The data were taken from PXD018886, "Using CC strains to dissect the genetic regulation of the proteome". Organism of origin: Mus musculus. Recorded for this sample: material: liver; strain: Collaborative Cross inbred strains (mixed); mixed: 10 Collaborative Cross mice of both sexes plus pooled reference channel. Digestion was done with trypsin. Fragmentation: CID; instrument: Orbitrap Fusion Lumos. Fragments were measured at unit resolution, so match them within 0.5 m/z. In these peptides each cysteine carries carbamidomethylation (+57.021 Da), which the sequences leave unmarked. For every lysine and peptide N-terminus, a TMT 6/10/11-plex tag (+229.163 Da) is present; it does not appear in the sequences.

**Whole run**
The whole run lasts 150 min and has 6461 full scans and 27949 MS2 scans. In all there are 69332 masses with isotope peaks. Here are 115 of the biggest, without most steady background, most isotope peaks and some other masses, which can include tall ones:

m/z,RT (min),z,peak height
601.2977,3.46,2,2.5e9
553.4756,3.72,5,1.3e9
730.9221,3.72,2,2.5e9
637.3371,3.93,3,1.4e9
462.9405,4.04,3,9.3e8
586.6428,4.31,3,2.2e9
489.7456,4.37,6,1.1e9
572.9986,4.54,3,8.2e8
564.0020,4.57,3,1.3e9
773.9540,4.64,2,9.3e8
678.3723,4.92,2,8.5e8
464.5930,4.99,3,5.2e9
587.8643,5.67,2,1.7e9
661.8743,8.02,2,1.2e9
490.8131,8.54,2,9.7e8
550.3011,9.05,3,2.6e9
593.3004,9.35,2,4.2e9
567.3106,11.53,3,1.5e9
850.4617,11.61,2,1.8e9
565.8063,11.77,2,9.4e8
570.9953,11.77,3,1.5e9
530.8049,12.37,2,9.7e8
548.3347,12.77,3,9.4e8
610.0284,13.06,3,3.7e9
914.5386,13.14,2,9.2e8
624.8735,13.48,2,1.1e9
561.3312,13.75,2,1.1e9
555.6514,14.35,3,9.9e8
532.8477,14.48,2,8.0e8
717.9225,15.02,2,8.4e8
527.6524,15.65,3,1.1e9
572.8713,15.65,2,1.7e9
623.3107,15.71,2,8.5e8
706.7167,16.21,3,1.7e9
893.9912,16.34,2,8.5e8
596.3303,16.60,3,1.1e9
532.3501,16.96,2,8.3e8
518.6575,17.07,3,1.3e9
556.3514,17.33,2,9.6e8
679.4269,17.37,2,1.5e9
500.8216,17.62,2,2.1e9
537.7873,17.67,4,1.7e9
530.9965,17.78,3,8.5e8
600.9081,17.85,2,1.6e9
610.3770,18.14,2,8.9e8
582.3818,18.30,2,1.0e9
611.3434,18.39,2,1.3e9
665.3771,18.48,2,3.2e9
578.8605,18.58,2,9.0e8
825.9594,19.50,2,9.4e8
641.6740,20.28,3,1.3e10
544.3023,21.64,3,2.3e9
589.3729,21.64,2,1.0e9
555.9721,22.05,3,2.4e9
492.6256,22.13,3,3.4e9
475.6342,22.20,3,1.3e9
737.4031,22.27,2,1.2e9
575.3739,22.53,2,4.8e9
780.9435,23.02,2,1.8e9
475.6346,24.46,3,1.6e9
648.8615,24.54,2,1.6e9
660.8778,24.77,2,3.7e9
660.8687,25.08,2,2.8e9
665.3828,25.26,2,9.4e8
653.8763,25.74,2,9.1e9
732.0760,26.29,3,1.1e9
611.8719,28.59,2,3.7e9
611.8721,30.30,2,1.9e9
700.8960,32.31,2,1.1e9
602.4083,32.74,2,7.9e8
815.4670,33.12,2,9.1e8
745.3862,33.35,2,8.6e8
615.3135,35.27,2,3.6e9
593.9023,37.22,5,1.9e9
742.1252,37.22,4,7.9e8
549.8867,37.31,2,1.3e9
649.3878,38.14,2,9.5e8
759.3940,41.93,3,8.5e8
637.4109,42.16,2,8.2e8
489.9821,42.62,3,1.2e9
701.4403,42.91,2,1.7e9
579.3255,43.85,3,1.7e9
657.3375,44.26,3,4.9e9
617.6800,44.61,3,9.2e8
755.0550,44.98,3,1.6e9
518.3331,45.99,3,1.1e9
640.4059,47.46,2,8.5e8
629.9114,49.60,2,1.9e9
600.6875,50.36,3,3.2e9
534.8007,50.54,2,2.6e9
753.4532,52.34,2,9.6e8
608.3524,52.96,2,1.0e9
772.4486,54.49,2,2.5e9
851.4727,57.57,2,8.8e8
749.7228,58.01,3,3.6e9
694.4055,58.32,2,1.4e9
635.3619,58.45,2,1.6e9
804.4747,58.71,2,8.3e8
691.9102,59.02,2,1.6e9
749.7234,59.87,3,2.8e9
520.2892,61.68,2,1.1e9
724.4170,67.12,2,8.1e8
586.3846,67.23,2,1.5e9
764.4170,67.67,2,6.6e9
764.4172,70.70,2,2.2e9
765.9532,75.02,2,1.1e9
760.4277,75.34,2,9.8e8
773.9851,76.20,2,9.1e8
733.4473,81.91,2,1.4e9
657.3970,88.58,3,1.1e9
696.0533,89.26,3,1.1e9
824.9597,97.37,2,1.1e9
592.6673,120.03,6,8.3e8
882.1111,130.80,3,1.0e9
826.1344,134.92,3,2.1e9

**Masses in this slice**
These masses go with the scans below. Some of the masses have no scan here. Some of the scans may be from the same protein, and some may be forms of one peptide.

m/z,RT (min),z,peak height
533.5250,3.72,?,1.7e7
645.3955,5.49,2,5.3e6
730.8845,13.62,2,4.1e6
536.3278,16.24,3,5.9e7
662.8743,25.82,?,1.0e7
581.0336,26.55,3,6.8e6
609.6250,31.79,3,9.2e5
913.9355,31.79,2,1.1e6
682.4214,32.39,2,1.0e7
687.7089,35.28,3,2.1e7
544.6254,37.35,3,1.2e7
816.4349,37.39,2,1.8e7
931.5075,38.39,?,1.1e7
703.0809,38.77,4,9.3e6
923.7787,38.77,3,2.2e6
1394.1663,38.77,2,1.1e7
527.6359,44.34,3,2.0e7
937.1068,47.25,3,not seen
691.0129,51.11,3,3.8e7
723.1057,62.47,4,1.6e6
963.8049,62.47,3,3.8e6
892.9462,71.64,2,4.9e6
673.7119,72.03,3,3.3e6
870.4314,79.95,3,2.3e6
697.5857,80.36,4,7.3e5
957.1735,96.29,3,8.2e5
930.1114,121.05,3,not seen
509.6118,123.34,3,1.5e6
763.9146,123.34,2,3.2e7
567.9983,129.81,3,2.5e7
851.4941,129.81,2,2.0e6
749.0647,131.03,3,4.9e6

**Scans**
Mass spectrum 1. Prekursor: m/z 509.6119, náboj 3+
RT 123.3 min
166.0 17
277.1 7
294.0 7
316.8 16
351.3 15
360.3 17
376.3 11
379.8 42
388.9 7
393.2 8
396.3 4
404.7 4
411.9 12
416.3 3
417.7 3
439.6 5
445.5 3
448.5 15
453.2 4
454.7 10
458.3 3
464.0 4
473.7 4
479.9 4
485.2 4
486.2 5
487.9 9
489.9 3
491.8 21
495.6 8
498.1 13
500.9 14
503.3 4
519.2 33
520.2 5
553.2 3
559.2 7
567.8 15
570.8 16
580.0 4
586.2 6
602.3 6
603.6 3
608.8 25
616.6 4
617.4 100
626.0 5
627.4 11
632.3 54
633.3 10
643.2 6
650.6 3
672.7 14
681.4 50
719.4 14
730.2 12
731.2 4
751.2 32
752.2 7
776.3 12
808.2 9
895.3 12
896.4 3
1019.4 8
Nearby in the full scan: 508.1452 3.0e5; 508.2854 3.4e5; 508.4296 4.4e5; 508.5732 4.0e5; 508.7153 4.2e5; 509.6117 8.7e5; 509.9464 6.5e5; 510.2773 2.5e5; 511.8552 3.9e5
Peak labels: y1 +F at 166.0; y2 +Q at 294.0; y3 +V at 393.2; y6 +PFN at 751.2; y7 +G at 808.2; y8 +S at 895.3; b3 +AFA at 519.2; b4 +I at 632.3; b4²⁺ at 316.8; b5 +S at 719.4; b5²⁺ at 360.3; b6 +G at 776.3; b6²⁺ at 388.9; b9²⁺ +PFN at 567.8; b10²⁺ +V at 617.4; b11²⁺ +Q at 681.4; y2-NH3 at 277.1; b6-H2O²⁺ at 379.8; b3 iso1 at 520.2; b4 iso1 at 633.3; y6 iso1 at 752.2; y8 iso1 at 896.4
Interpretation: AFAISGPFNVQF
Assignment confidence: firm
From: Carbamoyl-phosphate synthase [ammonia], mitochondrial (Cps1, Q8C196)

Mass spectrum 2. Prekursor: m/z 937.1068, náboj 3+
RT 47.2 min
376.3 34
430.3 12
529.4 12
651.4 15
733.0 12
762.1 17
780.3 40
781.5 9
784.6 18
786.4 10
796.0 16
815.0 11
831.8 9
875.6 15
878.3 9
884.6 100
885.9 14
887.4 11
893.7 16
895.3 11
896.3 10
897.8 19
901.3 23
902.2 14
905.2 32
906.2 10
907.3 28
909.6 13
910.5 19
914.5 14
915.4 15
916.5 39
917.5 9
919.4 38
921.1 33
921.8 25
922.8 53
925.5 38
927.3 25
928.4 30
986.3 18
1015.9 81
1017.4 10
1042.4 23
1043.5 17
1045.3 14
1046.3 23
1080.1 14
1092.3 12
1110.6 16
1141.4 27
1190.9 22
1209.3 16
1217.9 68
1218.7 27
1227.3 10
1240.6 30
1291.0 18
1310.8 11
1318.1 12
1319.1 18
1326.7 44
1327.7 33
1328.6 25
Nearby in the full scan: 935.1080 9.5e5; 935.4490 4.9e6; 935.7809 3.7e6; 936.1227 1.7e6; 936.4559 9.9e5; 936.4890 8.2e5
Peak labels: y1 +K at 376.3; y3 +CD at 651.4; y4 +E at 780.3; y5 +D at 895.3; y6 +F at 1042.4; y13²⁺ at 897.8; y17²⁺ at 1141.4; y18²⁺ +V at 1190.9; b2 +TV at 430.3; b3 +V at 529.4; b11²⁺ at 733.0; b14²⁺ +STD at 884.6; b16²⁺ +FD at 1015.9; b17²⁺ +E at 1080.1; b19²⁺ +CD at 1217.9; y5-NH3 at 878.3; b14-H2O²⁺ at 875.6; y4 iso1 at 781.5; y6 iso1 at 1043.5
Interpretation: TVVVNCNPETVSTDFDECDK + a sodium ion in place of a proton (+21.982 Da) (site open)
Assignment confidence: tentative
From: Carbamoyl-phosphate synthase [ammonia], mitochondrial (Cps1, Q8C196), if the peptide is right

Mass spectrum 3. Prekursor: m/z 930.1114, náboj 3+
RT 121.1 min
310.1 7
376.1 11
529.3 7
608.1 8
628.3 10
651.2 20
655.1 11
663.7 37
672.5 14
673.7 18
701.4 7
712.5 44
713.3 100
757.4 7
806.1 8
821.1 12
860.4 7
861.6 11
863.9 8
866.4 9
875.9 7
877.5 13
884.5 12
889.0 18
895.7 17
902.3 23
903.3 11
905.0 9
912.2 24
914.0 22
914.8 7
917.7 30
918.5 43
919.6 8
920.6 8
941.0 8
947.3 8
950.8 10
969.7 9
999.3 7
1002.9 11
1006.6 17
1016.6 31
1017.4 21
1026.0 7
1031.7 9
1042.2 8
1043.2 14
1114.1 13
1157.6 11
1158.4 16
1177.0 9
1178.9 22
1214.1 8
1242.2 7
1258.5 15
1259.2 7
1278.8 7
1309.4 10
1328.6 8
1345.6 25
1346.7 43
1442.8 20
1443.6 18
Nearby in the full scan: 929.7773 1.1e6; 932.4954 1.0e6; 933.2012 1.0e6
Peak labels: y1 +K at 376.1; y3 +CD at 651.2; y7 at 1157.6; y8 +T at 1258.5; y9 +S at 1345.6; b3 +TVV at 529.3; b4 +V at 628.3; b7 +NCN at 1016.6; b10²⁺ +PET at 672.5; b11 +V at 1442.8; b15²⁺ at 947.3; y9-NH3 at 1328.6; b6-H2O at 884.5; b10-H2O²⁺ at 663.7; y13-H2O²⁺ or y5-H2O at 877.5; b7 iso1 at 1017.4
Interpretation: TVVVNCNPETVSTDFDECDK selected as M+1
Assignment confidence: good
From: Carbamoyl-phosphate synthase [ammonia], mitochondrial (Cps1, Q8C196)

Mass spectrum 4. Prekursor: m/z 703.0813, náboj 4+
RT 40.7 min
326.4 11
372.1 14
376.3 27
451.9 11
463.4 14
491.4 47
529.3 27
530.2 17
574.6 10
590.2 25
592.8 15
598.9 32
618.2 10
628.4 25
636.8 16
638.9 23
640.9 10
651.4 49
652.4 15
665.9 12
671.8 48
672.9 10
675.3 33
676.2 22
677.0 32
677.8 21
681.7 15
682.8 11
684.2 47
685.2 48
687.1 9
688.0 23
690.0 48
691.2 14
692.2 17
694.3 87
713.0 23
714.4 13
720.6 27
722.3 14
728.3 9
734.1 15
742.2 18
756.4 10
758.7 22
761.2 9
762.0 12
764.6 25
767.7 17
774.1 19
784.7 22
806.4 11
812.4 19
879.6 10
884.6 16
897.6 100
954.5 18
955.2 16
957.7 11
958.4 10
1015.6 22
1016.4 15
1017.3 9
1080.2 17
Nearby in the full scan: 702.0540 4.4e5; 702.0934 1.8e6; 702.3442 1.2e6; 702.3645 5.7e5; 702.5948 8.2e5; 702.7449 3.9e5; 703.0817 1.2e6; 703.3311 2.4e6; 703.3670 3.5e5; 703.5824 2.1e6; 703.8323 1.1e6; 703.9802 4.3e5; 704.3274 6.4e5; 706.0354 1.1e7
Peak labels: y1 +K at 376.3; y2 +D at 491.4; y3 +C at 651.4; y8²⁺ at 640.9; y9²⁺ +S at 684.2; y10²⁺ +V at 734.1; y13²⁺ +PET at 897.6; y14²⁺ +N at 954.5; b3 +TVV at 529.3; b4 +V at 628.4; b14²⁺ at 884.6; b16²⁺ +FD at 1015.6; b17²⁺ +E at 1080.2; b11-H2O²⁺ at 713.0; y3 iso1 at 652.4
Interpretation: TVVVNCNPETVSTDFDECDK plus a sodium ion in place of a proton (+21.982 Da), site not determined
Assignment confidence: good
From: Carbamoyl-phosphate synthase [ammonia], mitochondrial (Cps1, Q8C196)

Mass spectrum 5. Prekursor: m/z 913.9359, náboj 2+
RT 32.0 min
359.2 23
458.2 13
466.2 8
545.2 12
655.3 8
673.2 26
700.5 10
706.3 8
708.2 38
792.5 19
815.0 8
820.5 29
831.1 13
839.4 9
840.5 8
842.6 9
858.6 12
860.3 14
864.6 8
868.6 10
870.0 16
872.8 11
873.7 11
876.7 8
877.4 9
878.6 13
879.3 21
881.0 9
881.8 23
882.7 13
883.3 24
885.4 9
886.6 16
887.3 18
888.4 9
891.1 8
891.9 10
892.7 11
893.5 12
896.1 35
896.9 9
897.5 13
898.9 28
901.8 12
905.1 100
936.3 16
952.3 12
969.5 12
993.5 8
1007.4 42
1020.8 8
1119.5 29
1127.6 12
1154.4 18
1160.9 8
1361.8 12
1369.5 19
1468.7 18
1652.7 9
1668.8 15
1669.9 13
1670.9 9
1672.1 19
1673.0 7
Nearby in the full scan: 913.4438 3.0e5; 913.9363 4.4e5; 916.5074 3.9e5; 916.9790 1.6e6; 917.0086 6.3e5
Peak labels: y3 +CMR at 466.2; y5 +IE at 708.2; y8 +PSD at 1007.4; y9 +F at 1154.4; y11 +SQ at 1369.5; y12 +V at 1468.7; b1 +E at 359.2; b2 +V at 458.2; b3 +S at 545.2; b4 +Q at 673.2; b5 +F at 820.5; b8 +PSD at 1119.5; b12 at 1652.7; b4-H2O at 655.3; a5 at 792.5; precursor-H2O²⁺ at 905.1
Interpretation: EVSQFPSDIECMR
Assignment confidence: firm
From: Ankyrin repeat and KH domain containing 1 (Ankhd1, E9PUR0)

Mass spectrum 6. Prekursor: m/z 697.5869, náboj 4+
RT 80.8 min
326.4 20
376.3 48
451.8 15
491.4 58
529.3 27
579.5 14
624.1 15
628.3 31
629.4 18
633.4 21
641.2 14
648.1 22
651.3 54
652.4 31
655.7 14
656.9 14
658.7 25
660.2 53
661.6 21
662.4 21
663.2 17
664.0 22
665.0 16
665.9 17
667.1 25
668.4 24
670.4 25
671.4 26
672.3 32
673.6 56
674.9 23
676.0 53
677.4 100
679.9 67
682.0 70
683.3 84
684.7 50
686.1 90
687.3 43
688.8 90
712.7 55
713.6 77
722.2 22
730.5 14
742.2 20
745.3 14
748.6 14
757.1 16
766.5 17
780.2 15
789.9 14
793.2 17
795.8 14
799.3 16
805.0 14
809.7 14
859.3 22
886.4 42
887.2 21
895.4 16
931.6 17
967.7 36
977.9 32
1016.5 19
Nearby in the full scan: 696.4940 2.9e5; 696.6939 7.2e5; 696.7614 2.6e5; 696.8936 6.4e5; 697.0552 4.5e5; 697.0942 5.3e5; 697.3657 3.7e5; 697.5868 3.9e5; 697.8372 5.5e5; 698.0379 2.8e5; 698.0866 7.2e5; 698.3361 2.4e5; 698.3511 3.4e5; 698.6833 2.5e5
Against scan 4, the neutral mass is about 21.98 Da lighter. The peaks in common include scan 4's b3, b4, y1, y2 and y3. Shifted by that mass, divided by the ion's charge: that scan's y13²⁺ to 886.4.
Peak labels: y1 +K at 376.3; y2 +D at 491.4; y3 +C at 651.3; y3²⁺ at 326.4; y4 +E at 780.2; y5 +D at 895.4; y7²⁺ +DF at 579.5; y13²⁺ at 886.4; b3 +TVV at 529.3; b4 +V at 628.3; b7 +NCN at 1016.5; b10²⁺ +PET at 672.3; b11²⁺ +V at 722.2; y3 iso1 at 652.4
Interpretation: TVVVNCNPETVSTDFDECDK
Assignment confidence: firm
From: Carbamoyl-phosphate synthase [ammonia], mitochondrial (Cps1, Q8C196)

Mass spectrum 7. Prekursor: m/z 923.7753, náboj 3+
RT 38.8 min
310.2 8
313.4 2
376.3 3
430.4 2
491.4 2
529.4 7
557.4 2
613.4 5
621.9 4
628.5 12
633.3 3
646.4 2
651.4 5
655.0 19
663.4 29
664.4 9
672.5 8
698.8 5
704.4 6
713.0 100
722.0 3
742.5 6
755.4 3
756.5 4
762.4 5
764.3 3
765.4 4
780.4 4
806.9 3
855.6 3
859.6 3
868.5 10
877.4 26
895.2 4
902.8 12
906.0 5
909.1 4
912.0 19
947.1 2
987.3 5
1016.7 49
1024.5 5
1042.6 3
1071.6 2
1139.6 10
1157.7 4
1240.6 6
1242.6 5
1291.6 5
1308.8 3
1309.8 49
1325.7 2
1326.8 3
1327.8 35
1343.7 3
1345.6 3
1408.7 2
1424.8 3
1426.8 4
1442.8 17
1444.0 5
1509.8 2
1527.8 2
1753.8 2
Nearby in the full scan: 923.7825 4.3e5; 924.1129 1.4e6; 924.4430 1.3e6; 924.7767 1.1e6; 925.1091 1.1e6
Peak labels: none made
Interpretation: not identified

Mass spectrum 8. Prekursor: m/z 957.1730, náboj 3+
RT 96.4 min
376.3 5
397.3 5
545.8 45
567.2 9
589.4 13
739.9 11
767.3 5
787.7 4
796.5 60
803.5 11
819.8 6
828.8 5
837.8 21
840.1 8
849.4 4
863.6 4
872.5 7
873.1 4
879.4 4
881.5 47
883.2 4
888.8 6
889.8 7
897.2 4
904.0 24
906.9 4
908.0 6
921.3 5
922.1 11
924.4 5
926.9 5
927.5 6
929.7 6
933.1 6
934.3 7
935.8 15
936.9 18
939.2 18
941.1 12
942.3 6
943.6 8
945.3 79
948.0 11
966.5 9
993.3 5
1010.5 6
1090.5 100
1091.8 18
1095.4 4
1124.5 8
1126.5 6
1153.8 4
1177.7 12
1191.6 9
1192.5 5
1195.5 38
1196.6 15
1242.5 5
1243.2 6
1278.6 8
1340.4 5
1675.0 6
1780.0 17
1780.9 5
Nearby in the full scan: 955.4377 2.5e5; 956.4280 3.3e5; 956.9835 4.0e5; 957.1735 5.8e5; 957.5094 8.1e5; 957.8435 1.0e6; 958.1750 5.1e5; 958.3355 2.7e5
Peak labels: y1 +K at 376.3; y5 at 767.3; y8 +PPE at 1090.5; y8²⁺ at 545.8; y9 +T at 1191.6; y10 +S at 1278.6; y14²⁺ at 837.8; b5 at 803.5; b6 +Y at 966.5; b8 +GT at 1124.5; b9 +A at 1195.5; b12²⁺ +PEG at 739.9; b13²⁺ +L at 796.5; b14²⁺ +S at 840.1; b15 +T at 1780.0; b16²⁺ +P at 939.2; y6-NH3 at 879.4; y17-H2O²⁺ at 943.6; b9-H2O at 1177.7; b15-H2O²⁺ at 881.5; y9 iso1 at 1192.5; b15 iso1 at 1780.9
Interpretation: FTLVLYGTAPEGLSTPPESSGCK
Assignment confidence: firm
From: Furin (Furin, P23188)

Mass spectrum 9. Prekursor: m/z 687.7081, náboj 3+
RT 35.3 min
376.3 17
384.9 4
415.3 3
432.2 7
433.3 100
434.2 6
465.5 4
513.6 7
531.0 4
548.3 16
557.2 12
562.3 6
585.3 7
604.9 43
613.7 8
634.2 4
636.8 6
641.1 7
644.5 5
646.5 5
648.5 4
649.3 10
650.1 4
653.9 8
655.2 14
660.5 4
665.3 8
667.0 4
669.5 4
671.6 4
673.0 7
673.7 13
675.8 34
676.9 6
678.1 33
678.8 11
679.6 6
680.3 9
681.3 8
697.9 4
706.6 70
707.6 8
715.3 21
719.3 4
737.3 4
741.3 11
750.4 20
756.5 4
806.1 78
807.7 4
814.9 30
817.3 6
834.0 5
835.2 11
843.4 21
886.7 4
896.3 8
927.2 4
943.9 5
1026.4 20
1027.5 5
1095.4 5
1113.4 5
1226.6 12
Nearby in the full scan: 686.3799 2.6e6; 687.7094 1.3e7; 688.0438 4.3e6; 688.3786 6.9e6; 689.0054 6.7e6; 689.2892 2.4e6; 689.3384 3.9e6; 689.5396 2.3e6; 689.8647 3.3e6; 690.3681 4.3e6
Peak labels: y1 +K at 376.3; y2 +G at 433.3; y3 +E at 562.3; y4 +S at 649.3; y6 +EG at 835.2; y11²⁺ at 673.7; b4 at 644.5; b5 +A at 715.3; b8 +PDV at 1026.4; b9 +S at 1113.4; b10 +I at 1226.6; b10²⁺ at 613.7; b11²⁺ +E at 678.1; b13²⁺ +GS at 750.4; b14²⁺ +E at 814.9; b15²⁺ +G at 843.4; y2-H2O at 415.3; y6-H2O at 817.3; b9-H2O²⁺ at 548.3; b10-H2O²⁺ at 604.9; b13-H2O²⁺ at 741.3; b14-H2O²⁺ at 806.1; b3 or b9²⁺ at 557.2; y11-NH3²⁺ or y11-H2O²⁺ at 665.3; b12²⁺ or y5 at 706.6; y2 iso1 at 434.2; b8 iso1 at 1027.5
Interpretation: VEVSAPDVSIEGSEGK
Assignment confidence: firm
From: AHNAK nucleoprotein (Ahnak, E9Q616)

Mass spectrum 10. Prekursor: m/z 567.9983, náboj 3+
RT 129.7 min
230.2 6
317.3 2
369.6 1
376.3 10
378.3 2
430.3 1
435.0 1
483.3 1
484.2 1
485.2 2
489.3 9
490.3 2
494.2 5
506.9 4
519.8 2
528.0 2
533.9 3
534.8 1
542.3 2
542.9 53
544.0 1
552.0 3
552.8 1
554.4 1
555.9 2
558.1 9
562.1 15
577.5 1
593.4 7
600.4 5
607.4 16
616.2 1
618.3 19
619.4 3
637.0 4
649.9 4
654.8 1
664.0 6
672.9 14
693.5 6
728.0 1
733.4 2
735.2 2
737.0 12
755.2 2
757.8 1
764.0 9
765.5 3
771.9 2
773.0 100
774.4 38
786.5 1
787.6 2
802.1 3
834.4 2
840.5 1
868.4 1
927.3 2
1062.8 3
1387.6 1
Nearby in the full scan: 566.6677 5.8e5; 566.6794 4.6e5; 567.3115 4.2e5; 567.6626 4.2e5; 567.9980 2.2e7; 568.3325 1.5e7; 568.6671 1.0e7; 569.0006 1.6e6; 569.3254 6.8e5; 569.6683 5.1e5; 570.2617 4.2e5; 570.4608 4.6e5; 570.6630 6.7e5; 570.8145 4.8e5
Peak labels: y1 +K at 376.3; y2 +L at 489.3; y3 +E at 618.3; y4 +D[+21.9819] at 755.2; y4²⁺ at 378.3; y9²⁺ at 637.0; y10²⁺ +I at 693.5; b8²⁺ at 542.9; b9²⁺ +E at 607.4; b10²⁺ +L at 664.0; y3-H2O at 600.4; b8-H2O²⁺ at 533.9; precursor-H2O³⁺ at 562.1; y2 iso1 at 490.3; y3 iso1 at 619.4
Interpretation: SIFSAVLDELK, carrying a sodium ion in place of a proton (+21.982 Da) at an undetermined site
Assignment confidence: good
From: Carbamoyl-phosphate synthase [ammonia], mitochondrial (Cps1, Q8C196)

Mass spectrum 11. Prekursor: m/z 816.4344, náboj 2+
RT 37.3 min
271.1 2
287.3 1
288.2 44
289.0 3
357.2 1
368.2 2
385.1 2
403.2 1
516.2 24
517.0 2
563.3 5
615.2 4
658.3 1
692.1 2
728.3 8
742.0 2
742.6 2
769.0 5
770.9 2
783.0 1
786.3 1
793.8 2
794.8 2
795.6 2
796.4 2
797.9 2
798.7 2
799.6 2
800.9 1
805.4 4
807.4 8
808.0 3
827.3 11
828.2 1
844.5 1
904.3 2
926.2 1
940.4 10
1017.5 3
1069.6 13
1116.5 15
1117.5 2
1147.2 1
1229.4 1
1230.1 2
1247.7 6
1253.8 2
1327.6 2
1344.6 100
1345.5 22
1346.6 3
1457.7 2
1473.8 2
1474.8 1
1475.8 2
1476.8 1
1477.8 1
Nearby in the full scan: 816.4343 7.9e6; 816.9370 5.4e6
Peak labels: y2 +LR at 288.2; y4 +CN[+0.9840] at 563.3; y5 +E at 692.1; y6 +I at 805.4; y8 +LV at 1017.5; y9 +V at 1116.5; b3 +GND at 516.2; b4 +V at 615.2; b5 +L at 728.3; b6 +V at 827.3; b7 +I at 940.4; b8 +E at 1069.6; b10 +CN[+0.9840] at 1344.6; y2-NH3 at 271.1; precursor-H2O²⁺ at 807.4; b6 iso1 at 828.2; y9 iso1 at 1117.5
Interpretation: GNDVLVIECN[+0.9840]LR
Assignment confidence: firm
From: Carbamoyl-phosphate synthase [ammonia], mitochondrial (Cps1, Q8C196)

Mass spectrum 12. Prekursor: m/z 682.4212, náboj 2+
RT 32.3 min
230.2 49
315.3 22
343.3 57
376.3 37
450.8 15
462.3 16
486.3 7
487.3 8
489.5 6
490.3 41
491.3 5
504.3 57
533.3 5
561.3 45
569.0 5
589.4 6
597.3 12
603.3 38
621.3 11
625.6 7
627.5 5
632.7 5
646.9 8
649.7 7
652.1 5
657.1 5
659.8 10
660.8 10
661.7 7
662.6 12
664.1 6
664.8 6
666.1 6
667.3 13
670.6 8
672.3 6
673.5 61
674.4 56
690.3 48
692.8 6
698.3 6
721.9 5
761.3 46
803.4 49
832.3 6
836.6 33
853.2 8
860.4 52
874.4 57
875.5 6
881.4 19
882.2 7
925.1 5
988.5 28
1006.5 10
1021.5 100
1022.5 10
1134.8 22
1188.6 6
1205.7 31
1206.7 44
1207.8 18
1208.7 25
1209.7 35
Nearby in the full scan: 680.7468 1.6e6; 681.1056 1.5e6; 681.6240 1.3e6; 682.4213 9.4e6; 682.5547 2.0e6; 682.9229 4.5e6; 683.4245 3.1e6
Peak labels: y1 +K at 376.3; y2 +Q at 504.3; y3 +V at 603.3; y4 +A at 674.4; y5 +E at 803.4; y6 +A at 874.4; y7 +F at 1021.5; b1 +L at 343.3; b2 +F at 490.3; b3 +A at 561.3; b4 +E at 690.3; b5 +A at 761.3; b6 +V at 860.4; b7 +Q at 988.5; y2-H2O at 486.3; y2-NH3 at 487.3; b4-H2O at 672.3; a1 at 315.3; a2 at 462.3; a3 at 533.3; precursor-H2O²⁺ at 673.5; b2 iso1 at 491.3; y6 iso1 at 875.5; y7 iso1 at 1022.5
Interpretation: LFAEAVQK
Assignment confidence: firm
From: Carbamoyl-phosphate synthase [ammonia], mitochondrial (Cps1, Q8C196)

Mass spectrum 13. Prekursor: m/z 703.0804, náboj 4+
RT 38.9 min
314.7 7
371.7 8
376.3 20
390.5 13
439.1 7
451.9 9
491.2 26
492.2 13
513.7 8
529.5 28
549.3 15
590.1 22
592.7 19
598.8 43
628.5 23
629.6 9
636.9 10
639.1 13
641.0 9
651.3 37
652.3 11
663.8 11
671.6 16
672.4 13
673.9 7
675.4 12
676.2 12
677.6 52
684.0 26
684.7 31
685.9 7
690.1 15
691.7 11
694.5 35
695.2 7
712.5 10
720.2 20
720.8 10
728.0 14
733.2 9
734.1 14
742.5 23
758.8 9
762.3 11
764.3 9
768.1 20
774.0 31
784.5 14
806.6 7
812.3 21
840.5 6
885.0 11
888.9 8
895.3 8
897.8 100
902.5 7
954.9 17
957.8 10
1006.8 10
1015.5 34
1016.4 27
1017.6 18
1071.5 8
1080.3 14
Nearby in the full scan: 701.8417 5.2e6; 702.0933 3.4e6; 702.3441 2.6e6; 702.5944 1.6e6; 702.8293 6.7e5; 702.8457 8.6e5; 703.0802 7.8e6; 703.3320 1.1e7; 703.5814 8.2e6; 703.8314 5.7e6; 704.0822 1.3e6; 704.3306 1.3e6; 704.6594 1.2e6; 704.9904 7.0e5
Same precursor as scan 4, but 2 min earlier. Recurring here: scan 4's b16²⁺, b17²⁺, y1, y2, y3, y8²⁺, y10²⁺ and y13²⁺.
Peak labels: y1 +K at 376.3; y2 +D at 491.2; y3 +C at 651.3; y5 +DE at 895.3; y8²⁺ +TD[+21.9819]F at 641.0; y9²⁺ +S at 684.7; y10²⁺ +V at 734.1; y11²⁺ +T at 784.5; y13²⁺ +PE at 897.8; b3 +TVV at 529.5; b4 +V at 628.5; b4²⁺ at 314.7; b5 +N at 742.5; b6 +C at 902.5; b16²⁺ at 1015.5; b17²⁺ +E at 1080.3; b4 iso1 at 629.6; y3 iso1 at 652.3
Interpretation: TVVVNCNPETVSTDFDECDK plus a sodium ion in place of a proton (+21.982 Da), site not determined
Assignment confidence: good
From: Carbamoyl-phosphate synthase [ammonia], mitochondrial (Cps1, Q8C196)

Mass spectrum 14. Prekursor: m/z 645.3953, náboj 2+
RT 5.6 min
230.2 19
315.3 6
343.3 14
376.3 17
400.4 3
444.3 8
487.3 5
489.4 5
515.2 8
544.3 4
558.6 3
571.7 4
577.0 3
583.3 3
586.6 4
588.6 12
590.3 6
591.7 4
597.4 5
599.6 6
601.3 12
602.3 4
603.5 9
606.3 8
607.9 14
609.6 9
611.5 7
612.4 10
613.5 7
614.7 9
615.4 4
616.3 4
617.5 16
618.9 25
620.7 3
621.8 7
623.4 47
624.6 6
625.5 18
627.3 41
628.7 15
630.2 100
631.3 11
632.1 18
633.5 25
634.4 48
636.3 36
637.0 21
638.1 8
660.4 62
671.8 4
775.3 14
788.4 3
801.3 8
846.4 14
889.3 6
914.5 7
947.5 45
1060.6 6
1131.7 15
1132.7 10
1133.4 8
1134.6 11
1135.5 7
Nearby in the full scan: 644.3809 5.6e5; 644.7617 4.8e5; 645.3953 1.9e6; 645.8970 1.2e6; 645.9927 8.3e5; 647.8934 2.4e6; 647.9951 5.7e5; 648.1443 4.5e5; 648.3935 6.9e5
Peak labels: y1 +K at 376.3; y2 +L at 489.4; y3 +N at 603.5; y4 +G at 660.4; y5 +D at 775.3; y6 +A at 846.4; y7 +T at 947.5; b1 +I at 343.3; b2 +T at 444.3; b3 +A at 515.2; b4 +D at 630.2; b6 +GN at 801.3; b7 +L at 914.5; a1 at 315.3; a3 at 487.3; precursor-H2O²⁺ at 636.3; b4 iso1 at 631.3
Interpretation: ITADGNLK
Assignment confidence: firm
From: Molybdenum cofactor biosynthesis protein 1 (Mocs1, Q5RKZ7)

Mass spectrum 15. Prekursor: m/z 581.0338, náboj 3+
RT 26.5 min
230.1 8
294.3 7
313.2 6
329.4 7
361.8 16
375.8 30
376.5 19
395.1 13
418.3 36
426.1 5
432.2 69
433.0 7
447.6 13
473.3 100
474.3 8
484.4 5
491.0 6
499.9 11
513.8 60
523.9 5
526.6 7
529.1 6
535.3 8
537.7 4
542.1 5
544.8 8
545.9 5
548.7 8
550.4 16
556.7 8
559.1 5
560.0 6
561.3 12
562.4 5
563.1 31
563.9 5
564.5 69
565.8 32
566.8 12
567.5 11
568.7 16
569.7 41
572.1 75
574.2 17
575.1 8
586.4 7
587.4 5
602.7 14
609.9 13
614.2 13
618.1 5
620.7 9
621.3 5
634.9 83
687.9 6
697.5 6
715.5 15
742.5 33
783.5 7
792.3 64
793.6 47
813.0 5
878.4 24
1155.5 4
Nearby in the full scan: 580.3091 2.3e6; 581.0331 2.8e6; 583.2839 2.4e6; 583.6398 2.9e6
Peak labels: y2 +PK at 473.3; y3 +L at 586.4; y4 +E at 715.5; y5 +Y at 878.4; b2²⁺ +KY at 375.8; b3²⁺ +I at 432.2; b4²⁺ +Y at 513.8; b5 +E at 1155.5; b6²⁺ +L at 634.9; y2 iso1 at 474.3
Interpretation: KYIYELPK
Assignment confidence: firm
From: UDP-glucuronosyltransferase (Ugt2b34, Q8K154)

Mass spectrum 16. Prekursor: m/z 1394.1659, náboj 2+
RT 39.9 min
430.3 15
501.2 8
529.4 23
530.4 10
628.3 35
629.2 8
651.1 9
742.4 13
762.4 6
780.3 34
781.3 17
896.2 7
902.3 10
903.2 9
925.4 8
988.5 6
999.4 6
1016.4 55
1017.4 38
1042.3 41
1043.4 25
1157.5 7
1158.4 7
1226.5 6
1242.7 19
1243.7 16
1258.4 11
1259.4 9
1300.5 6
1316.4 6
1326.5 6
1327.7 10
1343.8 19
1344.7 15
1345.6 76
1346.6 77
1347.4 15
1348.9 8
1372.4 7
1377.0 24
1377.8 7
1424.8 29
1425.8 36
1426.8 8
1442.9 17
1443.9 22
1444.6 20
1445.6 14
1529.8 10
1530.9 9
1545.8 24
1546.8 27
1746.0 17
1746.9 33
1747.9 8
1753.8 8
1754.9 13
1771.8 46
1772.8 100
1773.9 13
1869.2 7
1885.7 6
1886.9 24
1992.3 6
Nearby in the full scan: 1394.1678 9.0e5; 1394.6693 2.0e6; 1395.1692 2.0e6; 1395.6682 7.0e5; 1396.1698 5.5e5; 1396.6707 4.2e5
The same neutral mass as scan 6, in a different charge state, but 41 min earlier. Recurring here: scan 6's b3, b4, b7, y3 and y4.
Peak labels: y3 +CDK at 651.1; y4 +E at 780.3; y6 +FD at 1042.3; y7 +D at 1157.5; y8 +T at 1258.4; y9 +S at 1345.6; y11 +TV at 1545.8; y13 +PE at 1771.8; y14 +N at 1885.7; b2 +TV at 430.3; b3 +V at 529.4; b4 +V at 628.3; b5 +N at 742.4; b6 +C at 902.3; b7 +N at 1016.4; b9 +PE at 1242.7; b10 +T at 1343.8; b11 +V at 1442.9; b12 +S at 1529.8; b14 +TD at 1746.0; y4-H2O at 762.4; y9-H2O at 1327.7; y13-H2O at 1753.8; y13-NH3 at 1754.9; b7-NH3 at 999.4; b10-NH3 at 1326.5; b11-H2O at 1424.8; b11-NH3 at 1425.8; a3 at 501.2; a7 at 988.5; b3 iso1 at 530.4; b4 iso1 at 629.2; y4 iso1 at 781.3; b7 iso1 at 1017.4; y6 iso1 at 1043.4; b9 iso1 at 1243.7; y8 iso1 at 1259.4; b10 iso1 at 1344.7; y9 iso1 at 1346.6; b11-NH3 iso1 at 1426.8; b12 iso1 at 1530.9; y11 iso1 at 1546.8
Interpretation: TVVVNCNPETVSTDFDECDK
Assignment confidence: firm
From: Carbamoyl-phosphate synthase [ammonia], mitochondrial (Cps1, Q8C196)

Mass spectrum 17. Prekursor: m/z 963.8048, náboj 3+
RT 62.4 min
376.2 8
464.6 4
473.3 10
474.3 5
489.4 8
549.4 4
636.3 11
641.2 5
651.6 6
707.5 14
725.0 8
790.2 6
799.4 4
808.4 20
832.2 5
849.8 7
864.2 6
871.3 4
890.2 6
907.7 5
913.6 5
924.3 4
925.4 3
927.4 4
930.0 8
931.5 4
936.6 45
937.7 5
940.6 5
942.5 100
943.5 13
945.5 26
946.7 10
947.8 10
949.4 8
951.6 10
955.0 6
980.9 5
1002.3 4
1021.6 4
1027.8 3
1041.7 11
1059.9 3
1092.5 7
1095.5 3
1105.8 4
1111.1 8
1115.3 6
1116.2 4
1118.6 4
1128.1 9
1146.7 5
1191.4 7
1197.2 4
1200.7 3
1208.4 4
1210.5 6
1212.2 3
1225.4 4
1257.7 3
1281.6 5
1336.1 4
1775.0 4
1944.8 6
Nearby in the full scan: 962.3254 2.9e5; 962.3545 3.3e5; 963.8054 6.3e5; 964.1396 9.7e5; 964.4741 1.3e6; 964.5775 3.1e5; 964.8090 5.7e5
Peak labels: y1 +K at 376.2; y2 +L at 489.4; y3 +F at 636.3; y4 +A at 707.5; y5 +T at 808.4; y6 +H at 945.5; y6²⁺ at 473.3; y10²⁺ at 651.6; y11²⁺ +F at 725.0; y15²⁺ at 955.0; b9 at 1210.5; b10 +A at 1281.6; b16 at 1944.8; b18²⁺ +HT at 1092.5; b21²⁺ +AFL at 1257.7; y6-H2O at 927.4; b19-H2O²⁺ at 1118.6; b17²⁺ or y7-NH3 at 1041.7; y6 iso1 at 946.7
Interpretation: CEM[+15.9949]ASTGEVACFGEGIHTAFLK
Assignment confidence: firm
From: Carbamoyl-phosphate synthase [ammonia], mitochondrial (Cps1, Q8C196)

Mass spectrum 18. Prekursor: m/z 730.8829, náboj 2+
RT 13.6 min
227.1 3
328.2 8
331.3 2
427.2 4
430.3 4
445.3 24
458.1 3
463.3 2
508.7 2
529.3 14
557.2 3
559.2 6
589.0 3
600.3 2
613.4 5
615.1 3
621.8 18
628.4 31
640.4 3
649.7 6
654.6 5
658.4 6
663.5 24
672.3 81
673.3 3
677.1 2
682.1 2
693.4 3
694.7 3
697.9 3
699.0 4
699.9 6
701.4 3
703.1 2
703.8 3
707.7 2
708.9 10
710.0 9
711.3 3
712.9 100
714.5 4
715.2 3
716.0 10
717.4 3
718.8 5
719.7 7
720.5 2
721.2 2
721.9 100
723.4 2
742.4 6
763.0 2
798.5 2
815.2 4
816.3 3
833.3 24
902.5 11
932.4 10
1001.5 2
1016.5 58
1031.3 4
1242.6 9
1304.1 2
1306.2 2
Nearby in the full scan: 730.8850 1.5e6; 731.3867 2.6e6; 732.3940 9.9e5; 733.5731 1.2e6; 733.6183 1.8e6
Compared with scan 16, the neutral mass is about 1326.57 Da lighter. The peaks in common include scan 16's b2, b3, b4, b5, b6, b7 and b9. Moved by the same mass: scan 16's y13 to 445.3 (y4 here), y14 to 559.2 (y5 here).
Peak labels: y4 at 445.3; y5 +N at 559.2; y7 +NC at 833.3; y8 +V at 932.4; b1 +T at 331.3; b2 +V at 430.3; b3 +V at 529.3; b4 +V at 628.4; b5 +N at 742.4; b6 +C at 902.5; b7 +N at 1016.5; b9 +PE at 1242.6; y4-H2O at 427.2; y7-H2O at 815.2; a4 at 600.3; precursor-H2O²⁺ at 721.9
Interpretation: TVVVNCNPETV
Assignment confidence: firm
From: Carbamoyl-phosphate synthase [ammonia], mitochondrial (Cps1, Q8C196)

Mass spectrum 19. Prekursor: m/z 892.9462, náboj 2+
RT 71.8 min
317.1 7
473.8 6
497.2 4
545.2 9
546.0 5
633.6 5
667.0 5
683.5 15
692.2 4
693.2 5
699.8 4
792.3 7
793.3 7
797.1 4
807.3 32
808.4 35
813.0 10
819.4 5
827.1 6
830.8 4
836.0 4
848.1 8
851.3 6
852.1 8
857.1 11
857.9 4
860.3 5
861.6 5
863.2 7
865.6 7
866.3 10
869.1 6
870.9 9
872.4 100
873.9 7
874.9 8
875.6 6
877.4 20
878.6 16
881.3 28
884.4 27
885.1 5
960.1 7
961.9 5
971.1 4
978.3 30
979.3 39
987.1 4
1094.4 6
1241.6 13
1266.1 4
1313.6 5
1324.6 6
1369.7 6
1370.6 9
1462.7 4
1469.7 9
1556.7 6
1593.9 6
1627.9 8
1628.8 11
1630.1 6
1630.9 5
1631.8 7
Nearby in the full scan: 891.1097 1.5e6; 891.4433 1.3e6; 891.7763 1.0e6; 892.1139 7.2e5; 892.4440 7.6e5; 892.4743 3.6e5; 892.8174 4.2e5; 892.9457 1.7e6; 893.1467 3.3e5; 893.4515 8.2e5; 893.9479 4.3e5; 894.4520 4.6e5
Peak labels: y7 at 792.3; y8 +W at 978.3; y11 +EFD at 1369.7; b1 +S at 317.1; b3 +VE at 545.2; b4 +F at 692.2; b5 +D at 807.3
Interpretation: SVEFDWCAVSSIR
Assignment confidence: fair
From: Carbamoyl-phosphate synthase [ammonia], mitochondrial (Cps1, Q8C196), if the peptide is right

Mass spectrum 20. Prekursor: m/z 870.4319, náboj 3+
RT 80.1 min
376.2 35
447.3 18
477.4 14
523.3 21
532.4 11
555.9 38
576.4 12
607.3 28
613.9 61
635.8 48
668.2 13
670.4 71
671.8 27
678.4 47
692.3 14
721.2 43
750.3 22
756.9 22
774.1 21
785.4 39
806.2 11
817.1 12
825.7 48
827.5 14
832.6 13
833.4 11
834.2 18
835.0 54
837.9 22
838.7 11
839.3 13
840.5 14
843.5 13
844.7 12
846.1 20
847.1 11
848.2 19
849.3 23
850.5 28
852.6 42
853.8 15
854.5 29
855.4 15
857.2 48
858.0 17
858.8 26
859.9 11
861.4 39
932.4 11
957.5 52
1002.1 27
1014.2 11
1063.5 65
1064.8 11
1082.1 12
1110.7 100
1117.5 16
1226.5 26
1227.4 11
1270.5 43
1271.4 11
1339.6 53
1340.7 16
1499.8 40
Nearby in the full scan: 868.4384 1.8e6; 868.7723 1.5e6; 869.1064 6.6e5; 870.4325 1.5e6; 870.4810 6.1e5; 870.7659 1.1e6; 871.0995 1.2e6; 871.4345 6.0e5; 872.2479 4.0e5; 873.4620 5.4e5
Peak labels: y1 +K at 376.2; y2 +A at 447.3; y3 +C at 607.3; y4 +A at 678.4; y5 +F at 825.7; y8 +PST at 1110.7; y8²⁺ at 555.9; y9 +C at 1270.5; y9²⁺ at 635.8; y10²⁺ +I at 692.3; y11²⁺ +Y at 774.1; b8 at 1063.5; b9 +Y at 1226.5; b9²⁺ at 613.9; b10 +I at 1339.6; b10²⁺ at 670.4; b11 +C at 1499.8; b11²⁺ at 750.3; b16²⁺ at 1002.1; b17²⁺ +C at 1082.1; b7-H2O at 932.4; b15-H2O²⁺ at 957.5; b9 iso1 at 1227.4; y9 iso1 at 1271.4; b10 iso1 at 1340.7
Interpretation: EGANFDSIYICPSTFACAK
Assignment confidence: firm
From: Protein deacetylase HDAC6 (Hdac6, Q9Z2V5)

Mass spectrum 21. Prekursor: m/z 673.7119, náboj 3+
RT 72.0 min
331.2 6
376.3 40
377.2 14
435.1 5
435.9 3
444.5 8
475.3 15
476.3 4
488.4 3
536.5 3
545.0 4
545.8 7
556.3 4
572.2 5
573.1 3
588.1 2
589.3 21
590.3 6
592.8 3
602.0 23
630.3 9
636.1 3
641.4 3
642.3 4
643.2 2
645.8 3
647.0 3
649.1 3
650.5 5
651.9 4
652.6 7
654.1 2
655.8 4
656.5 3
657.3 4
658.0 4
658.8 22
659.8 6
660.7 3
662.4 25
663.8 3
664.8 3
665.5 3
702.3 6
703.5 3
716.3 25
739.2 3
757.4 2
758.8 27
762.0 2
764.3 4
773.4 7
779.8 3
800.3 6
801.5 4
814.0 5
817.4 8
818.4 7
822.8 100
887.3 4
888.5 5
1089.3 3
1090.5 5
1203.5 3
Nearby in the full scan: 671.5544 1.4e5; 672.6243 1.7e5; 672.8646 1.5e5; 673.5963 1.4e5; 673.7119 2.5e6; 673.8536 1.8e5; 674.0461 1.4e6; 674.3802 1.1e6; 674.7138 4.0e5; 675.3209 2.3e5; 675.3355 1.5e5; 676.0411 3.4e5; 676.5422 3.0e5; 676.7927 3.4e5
Peak labels: y1 +K at 376.3; y2 +V at 475.3; y3 +N at 589.3; y4 +L at 702.3; y5 +D at 817.4; b1 +T at 331.2; b3 +PQ at 556.3; b6 +ISM at 887.3; b9²⁺ +SDI at 602.0; b11²⁺ +DL at 716.3; b13²⁺ +NV at 822.8; y1 iso1 at 377.2; y2 iso1 at 476.3; y3 iso1 at 590.3; y4 iso1 at 703.5
Interpretation: TPQISMSDIDLNVK
Assignment confidence: firm
From: AHNAK nucleoprotein (Ahnak, E9Q616)

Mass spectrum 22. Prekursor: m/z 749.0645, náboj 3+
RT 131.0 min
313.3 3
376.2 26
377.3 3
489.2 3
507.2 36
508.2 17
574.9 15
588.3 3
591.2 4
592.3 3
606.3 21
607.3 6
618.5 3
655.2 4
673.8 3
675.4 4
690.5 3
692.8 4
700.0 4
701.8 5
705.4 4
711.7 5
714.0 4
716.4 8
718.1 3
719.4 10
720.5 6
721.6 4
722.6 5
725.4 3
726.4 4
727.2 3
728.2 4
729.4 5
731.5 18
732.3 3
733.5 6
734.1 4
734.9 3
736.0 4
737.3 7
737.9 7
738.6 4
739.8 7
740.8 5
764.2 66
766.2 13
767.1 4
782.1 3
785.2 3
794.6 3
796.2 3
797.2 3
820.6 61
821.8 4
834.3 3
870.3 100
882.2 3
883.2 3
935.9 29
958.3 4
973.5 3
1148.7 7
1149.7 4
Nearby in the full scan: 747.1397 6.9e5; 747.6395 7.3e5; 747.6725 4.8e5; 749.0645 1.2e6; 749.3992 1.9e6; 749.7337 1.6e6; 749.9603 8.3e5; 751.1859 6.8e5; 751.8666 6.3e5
Peak labels: y1 +K at 376.2; y2 +M at 507.2; y3 +V at 606.3; y4 +L at 719.4; b4 at 766.2; b7²⁺ +PWV at 574.9; b10²⁺ +SQY at 764.2; b11²⁺ +L at 820.6; b12²⁺ +V at 870.3; b13²⁺ +M at 935.9; y2-H2O at 489.2; y3-H2O at 588.3; y10-H2O²⁺ at 731.5; y1 iso1 at 377.3; y4 iso1 at 720.5; b4 iso1 at 767.1
Interpretation: EEFMPWVSQYLVMK
Assignment confidence: firm
From: CCR4-NOT transcription complex subunit 1 (Cnot1, Q6ZQ08)

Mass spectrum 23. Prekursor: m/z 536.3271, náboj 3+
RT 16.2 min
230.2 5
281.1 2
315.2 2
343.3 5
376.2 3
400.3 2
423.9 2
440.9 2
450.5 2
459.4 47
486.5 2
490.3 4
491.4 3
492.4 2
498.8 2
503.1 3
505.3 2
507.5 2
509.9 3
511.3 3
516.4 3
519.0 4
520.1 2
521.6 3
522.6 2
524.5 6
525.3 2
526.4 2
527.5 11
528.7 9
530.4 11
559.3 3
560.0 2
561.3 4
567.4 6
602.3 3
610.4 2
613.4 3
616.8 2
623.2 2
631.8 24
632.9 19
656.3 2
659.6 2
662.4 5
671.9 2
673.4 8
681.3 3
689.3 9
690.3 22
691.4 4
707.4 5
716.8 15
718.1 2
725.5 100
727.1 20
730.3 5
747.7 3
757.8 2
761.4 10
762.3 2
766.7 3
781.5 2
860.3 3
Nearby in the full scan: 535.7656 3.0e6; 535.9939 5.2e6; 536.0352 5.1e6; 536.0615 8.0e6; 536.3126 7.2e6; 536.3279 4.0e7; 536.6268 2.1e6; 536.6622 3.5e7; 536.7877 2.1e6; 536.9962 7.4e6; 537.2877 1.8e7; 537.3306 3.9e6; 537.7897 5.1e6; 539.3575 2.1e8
Compared with scan 12, the neutral mass is about 243.13 Da heavier. Shared peaks include scan 12's b2, b3, b4 and b5.
Peak labels: y6²⁺ at 459.4; y8²⁺ +AE at 559.3; b2 +LF at 490.3; b3 +A at 561.3; b4 +E at 690.3; b5 +A at 761.4; b8²⁺ +VQK at 673.4; b9²⁺ +S at 716.8; y3-NH3 at 602.3; a1 at 315.2; precursor-H2O³⁺ at 530.4; b4 iso1 at 691.4; b5 iso1 at 762.3
Interpretation: LFAEAVQKSR
Assignment confidence: firm
From: Carbamoyl-phosphate synthase [ammonia], mitochondrial (Cps1, Q8C196)

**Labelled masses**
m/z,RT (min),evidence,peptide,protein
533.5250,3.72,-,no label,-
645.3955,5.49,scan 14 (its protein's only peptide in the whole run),ITADGNLK,Mocs1 (rests on one peptide)
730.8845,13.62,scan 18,TVVVNCNPETV,Cps1
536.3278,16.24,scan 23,LFAEAVQKSR,Cps1
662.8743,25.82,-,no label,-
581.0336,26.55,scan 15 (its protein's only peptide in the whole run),KYIYELPK,Ugt2b34 (rests on one peptide)
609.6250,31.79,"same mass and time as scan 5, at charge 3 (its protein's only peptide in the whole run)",EVSQFPSDIECMR,Ankhd1 (rests on one peptide)
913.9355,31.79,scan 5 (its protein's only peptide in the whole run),EVSQFPSDIECMR,Ankhd1 (rests on one peptide)
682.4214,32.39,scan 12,LFAEAVQK,Cps1
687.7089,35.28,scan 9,VEVSAPDVSIEGSEGK,Ahnak
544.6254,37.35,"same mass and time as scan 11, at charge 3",GNDVLVIECN[+0.9840]LR,Cps1
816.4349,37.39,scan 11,GNDVLVIECN[+0.9840]LR,Cps1
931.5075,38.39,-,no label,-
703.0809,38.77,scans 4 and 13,"TVVVNCNPETVSTDFDECDK, carrying a sodium ion in place of a proton (+21.982 Da) at an undetermined site",Cps1
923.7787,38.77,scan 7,no label,-
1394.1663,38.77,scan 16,TVVVNCNPETVSTDFDECDK,Cps1
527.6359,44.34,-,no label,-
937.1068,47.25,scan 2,"TVVVNCNPETVSTDFDECDK, carrying a sodium ion in place of a proton (+21.982 Da) at an undetermined site (only a guess)","Cps1, if the peptide is right"
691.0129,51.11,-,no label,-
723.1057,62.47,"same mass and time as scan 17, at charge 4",CEM[+15.9949]ASTGEVACFGEGIHTAFLK,Cps1
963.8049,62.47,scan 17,CEM[+15.9949]ASTGEVACFGEGIHTAFLK,Cps1
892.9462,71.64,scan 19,SVEFDWCAVSSIR (uncertain),"Cps1, if the peptide is right"
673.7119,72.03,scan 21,TPQISMSDIDLNVK,Ahnak
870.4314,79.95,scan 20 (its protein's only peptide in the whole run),EGANFDSIYICPSTFACAK,Hdac6 (rests on one peptide)
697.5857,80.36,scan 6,TVVVNCNPETVSTDFDECDK,Cps1
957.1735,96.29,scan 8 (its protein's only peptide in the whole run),FTLVLYGTAPEGLSTPPESSGCK,Furin (rests on one peptide)
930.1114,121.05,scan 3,TVVVNCNPETVSTDFDECDK selected as M+1,Cps1
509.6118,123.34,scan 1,AFAISGPFNVQF,Cps1
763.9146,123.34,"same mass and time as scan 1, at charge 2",AFAISGPFNVQF,Cps1
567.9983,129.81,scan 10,"SIFSAVLDELK, carrying a sodium ion in place of a proton (+21.982 Da) at an undetermined site",Cps1
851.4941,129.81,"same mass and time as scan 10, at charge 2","SIFSAVLDELK, carrying a sodium ion in place of a proton (+21.982 Da) at an undetermined site",Cps1
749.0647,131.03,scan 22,EEFMPWVSQYLVMK,Cnot1

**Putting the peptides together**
- Scans 1, 3, 4, 6, 10, 11, 12, 13, 16, 17, 18 and 23: 8 peptides of Carbamoyl-phosphate synthase [ammonia], mitochondrial (Cps1, Q8C196). These scans cover residues 1010-1029, 1090-1100, 1233-1244, 1248-1259, 1327-1348 and 1472-1481 of its 1500 residues. Scans 2 and 19 may belong here too.
- Scans 9 and 21: 2 peptides of AHNAK nucleoprotein (Ahnak, E9Q616). These scans cover residues 784-799 and 4294-4307 of its 5656 residues.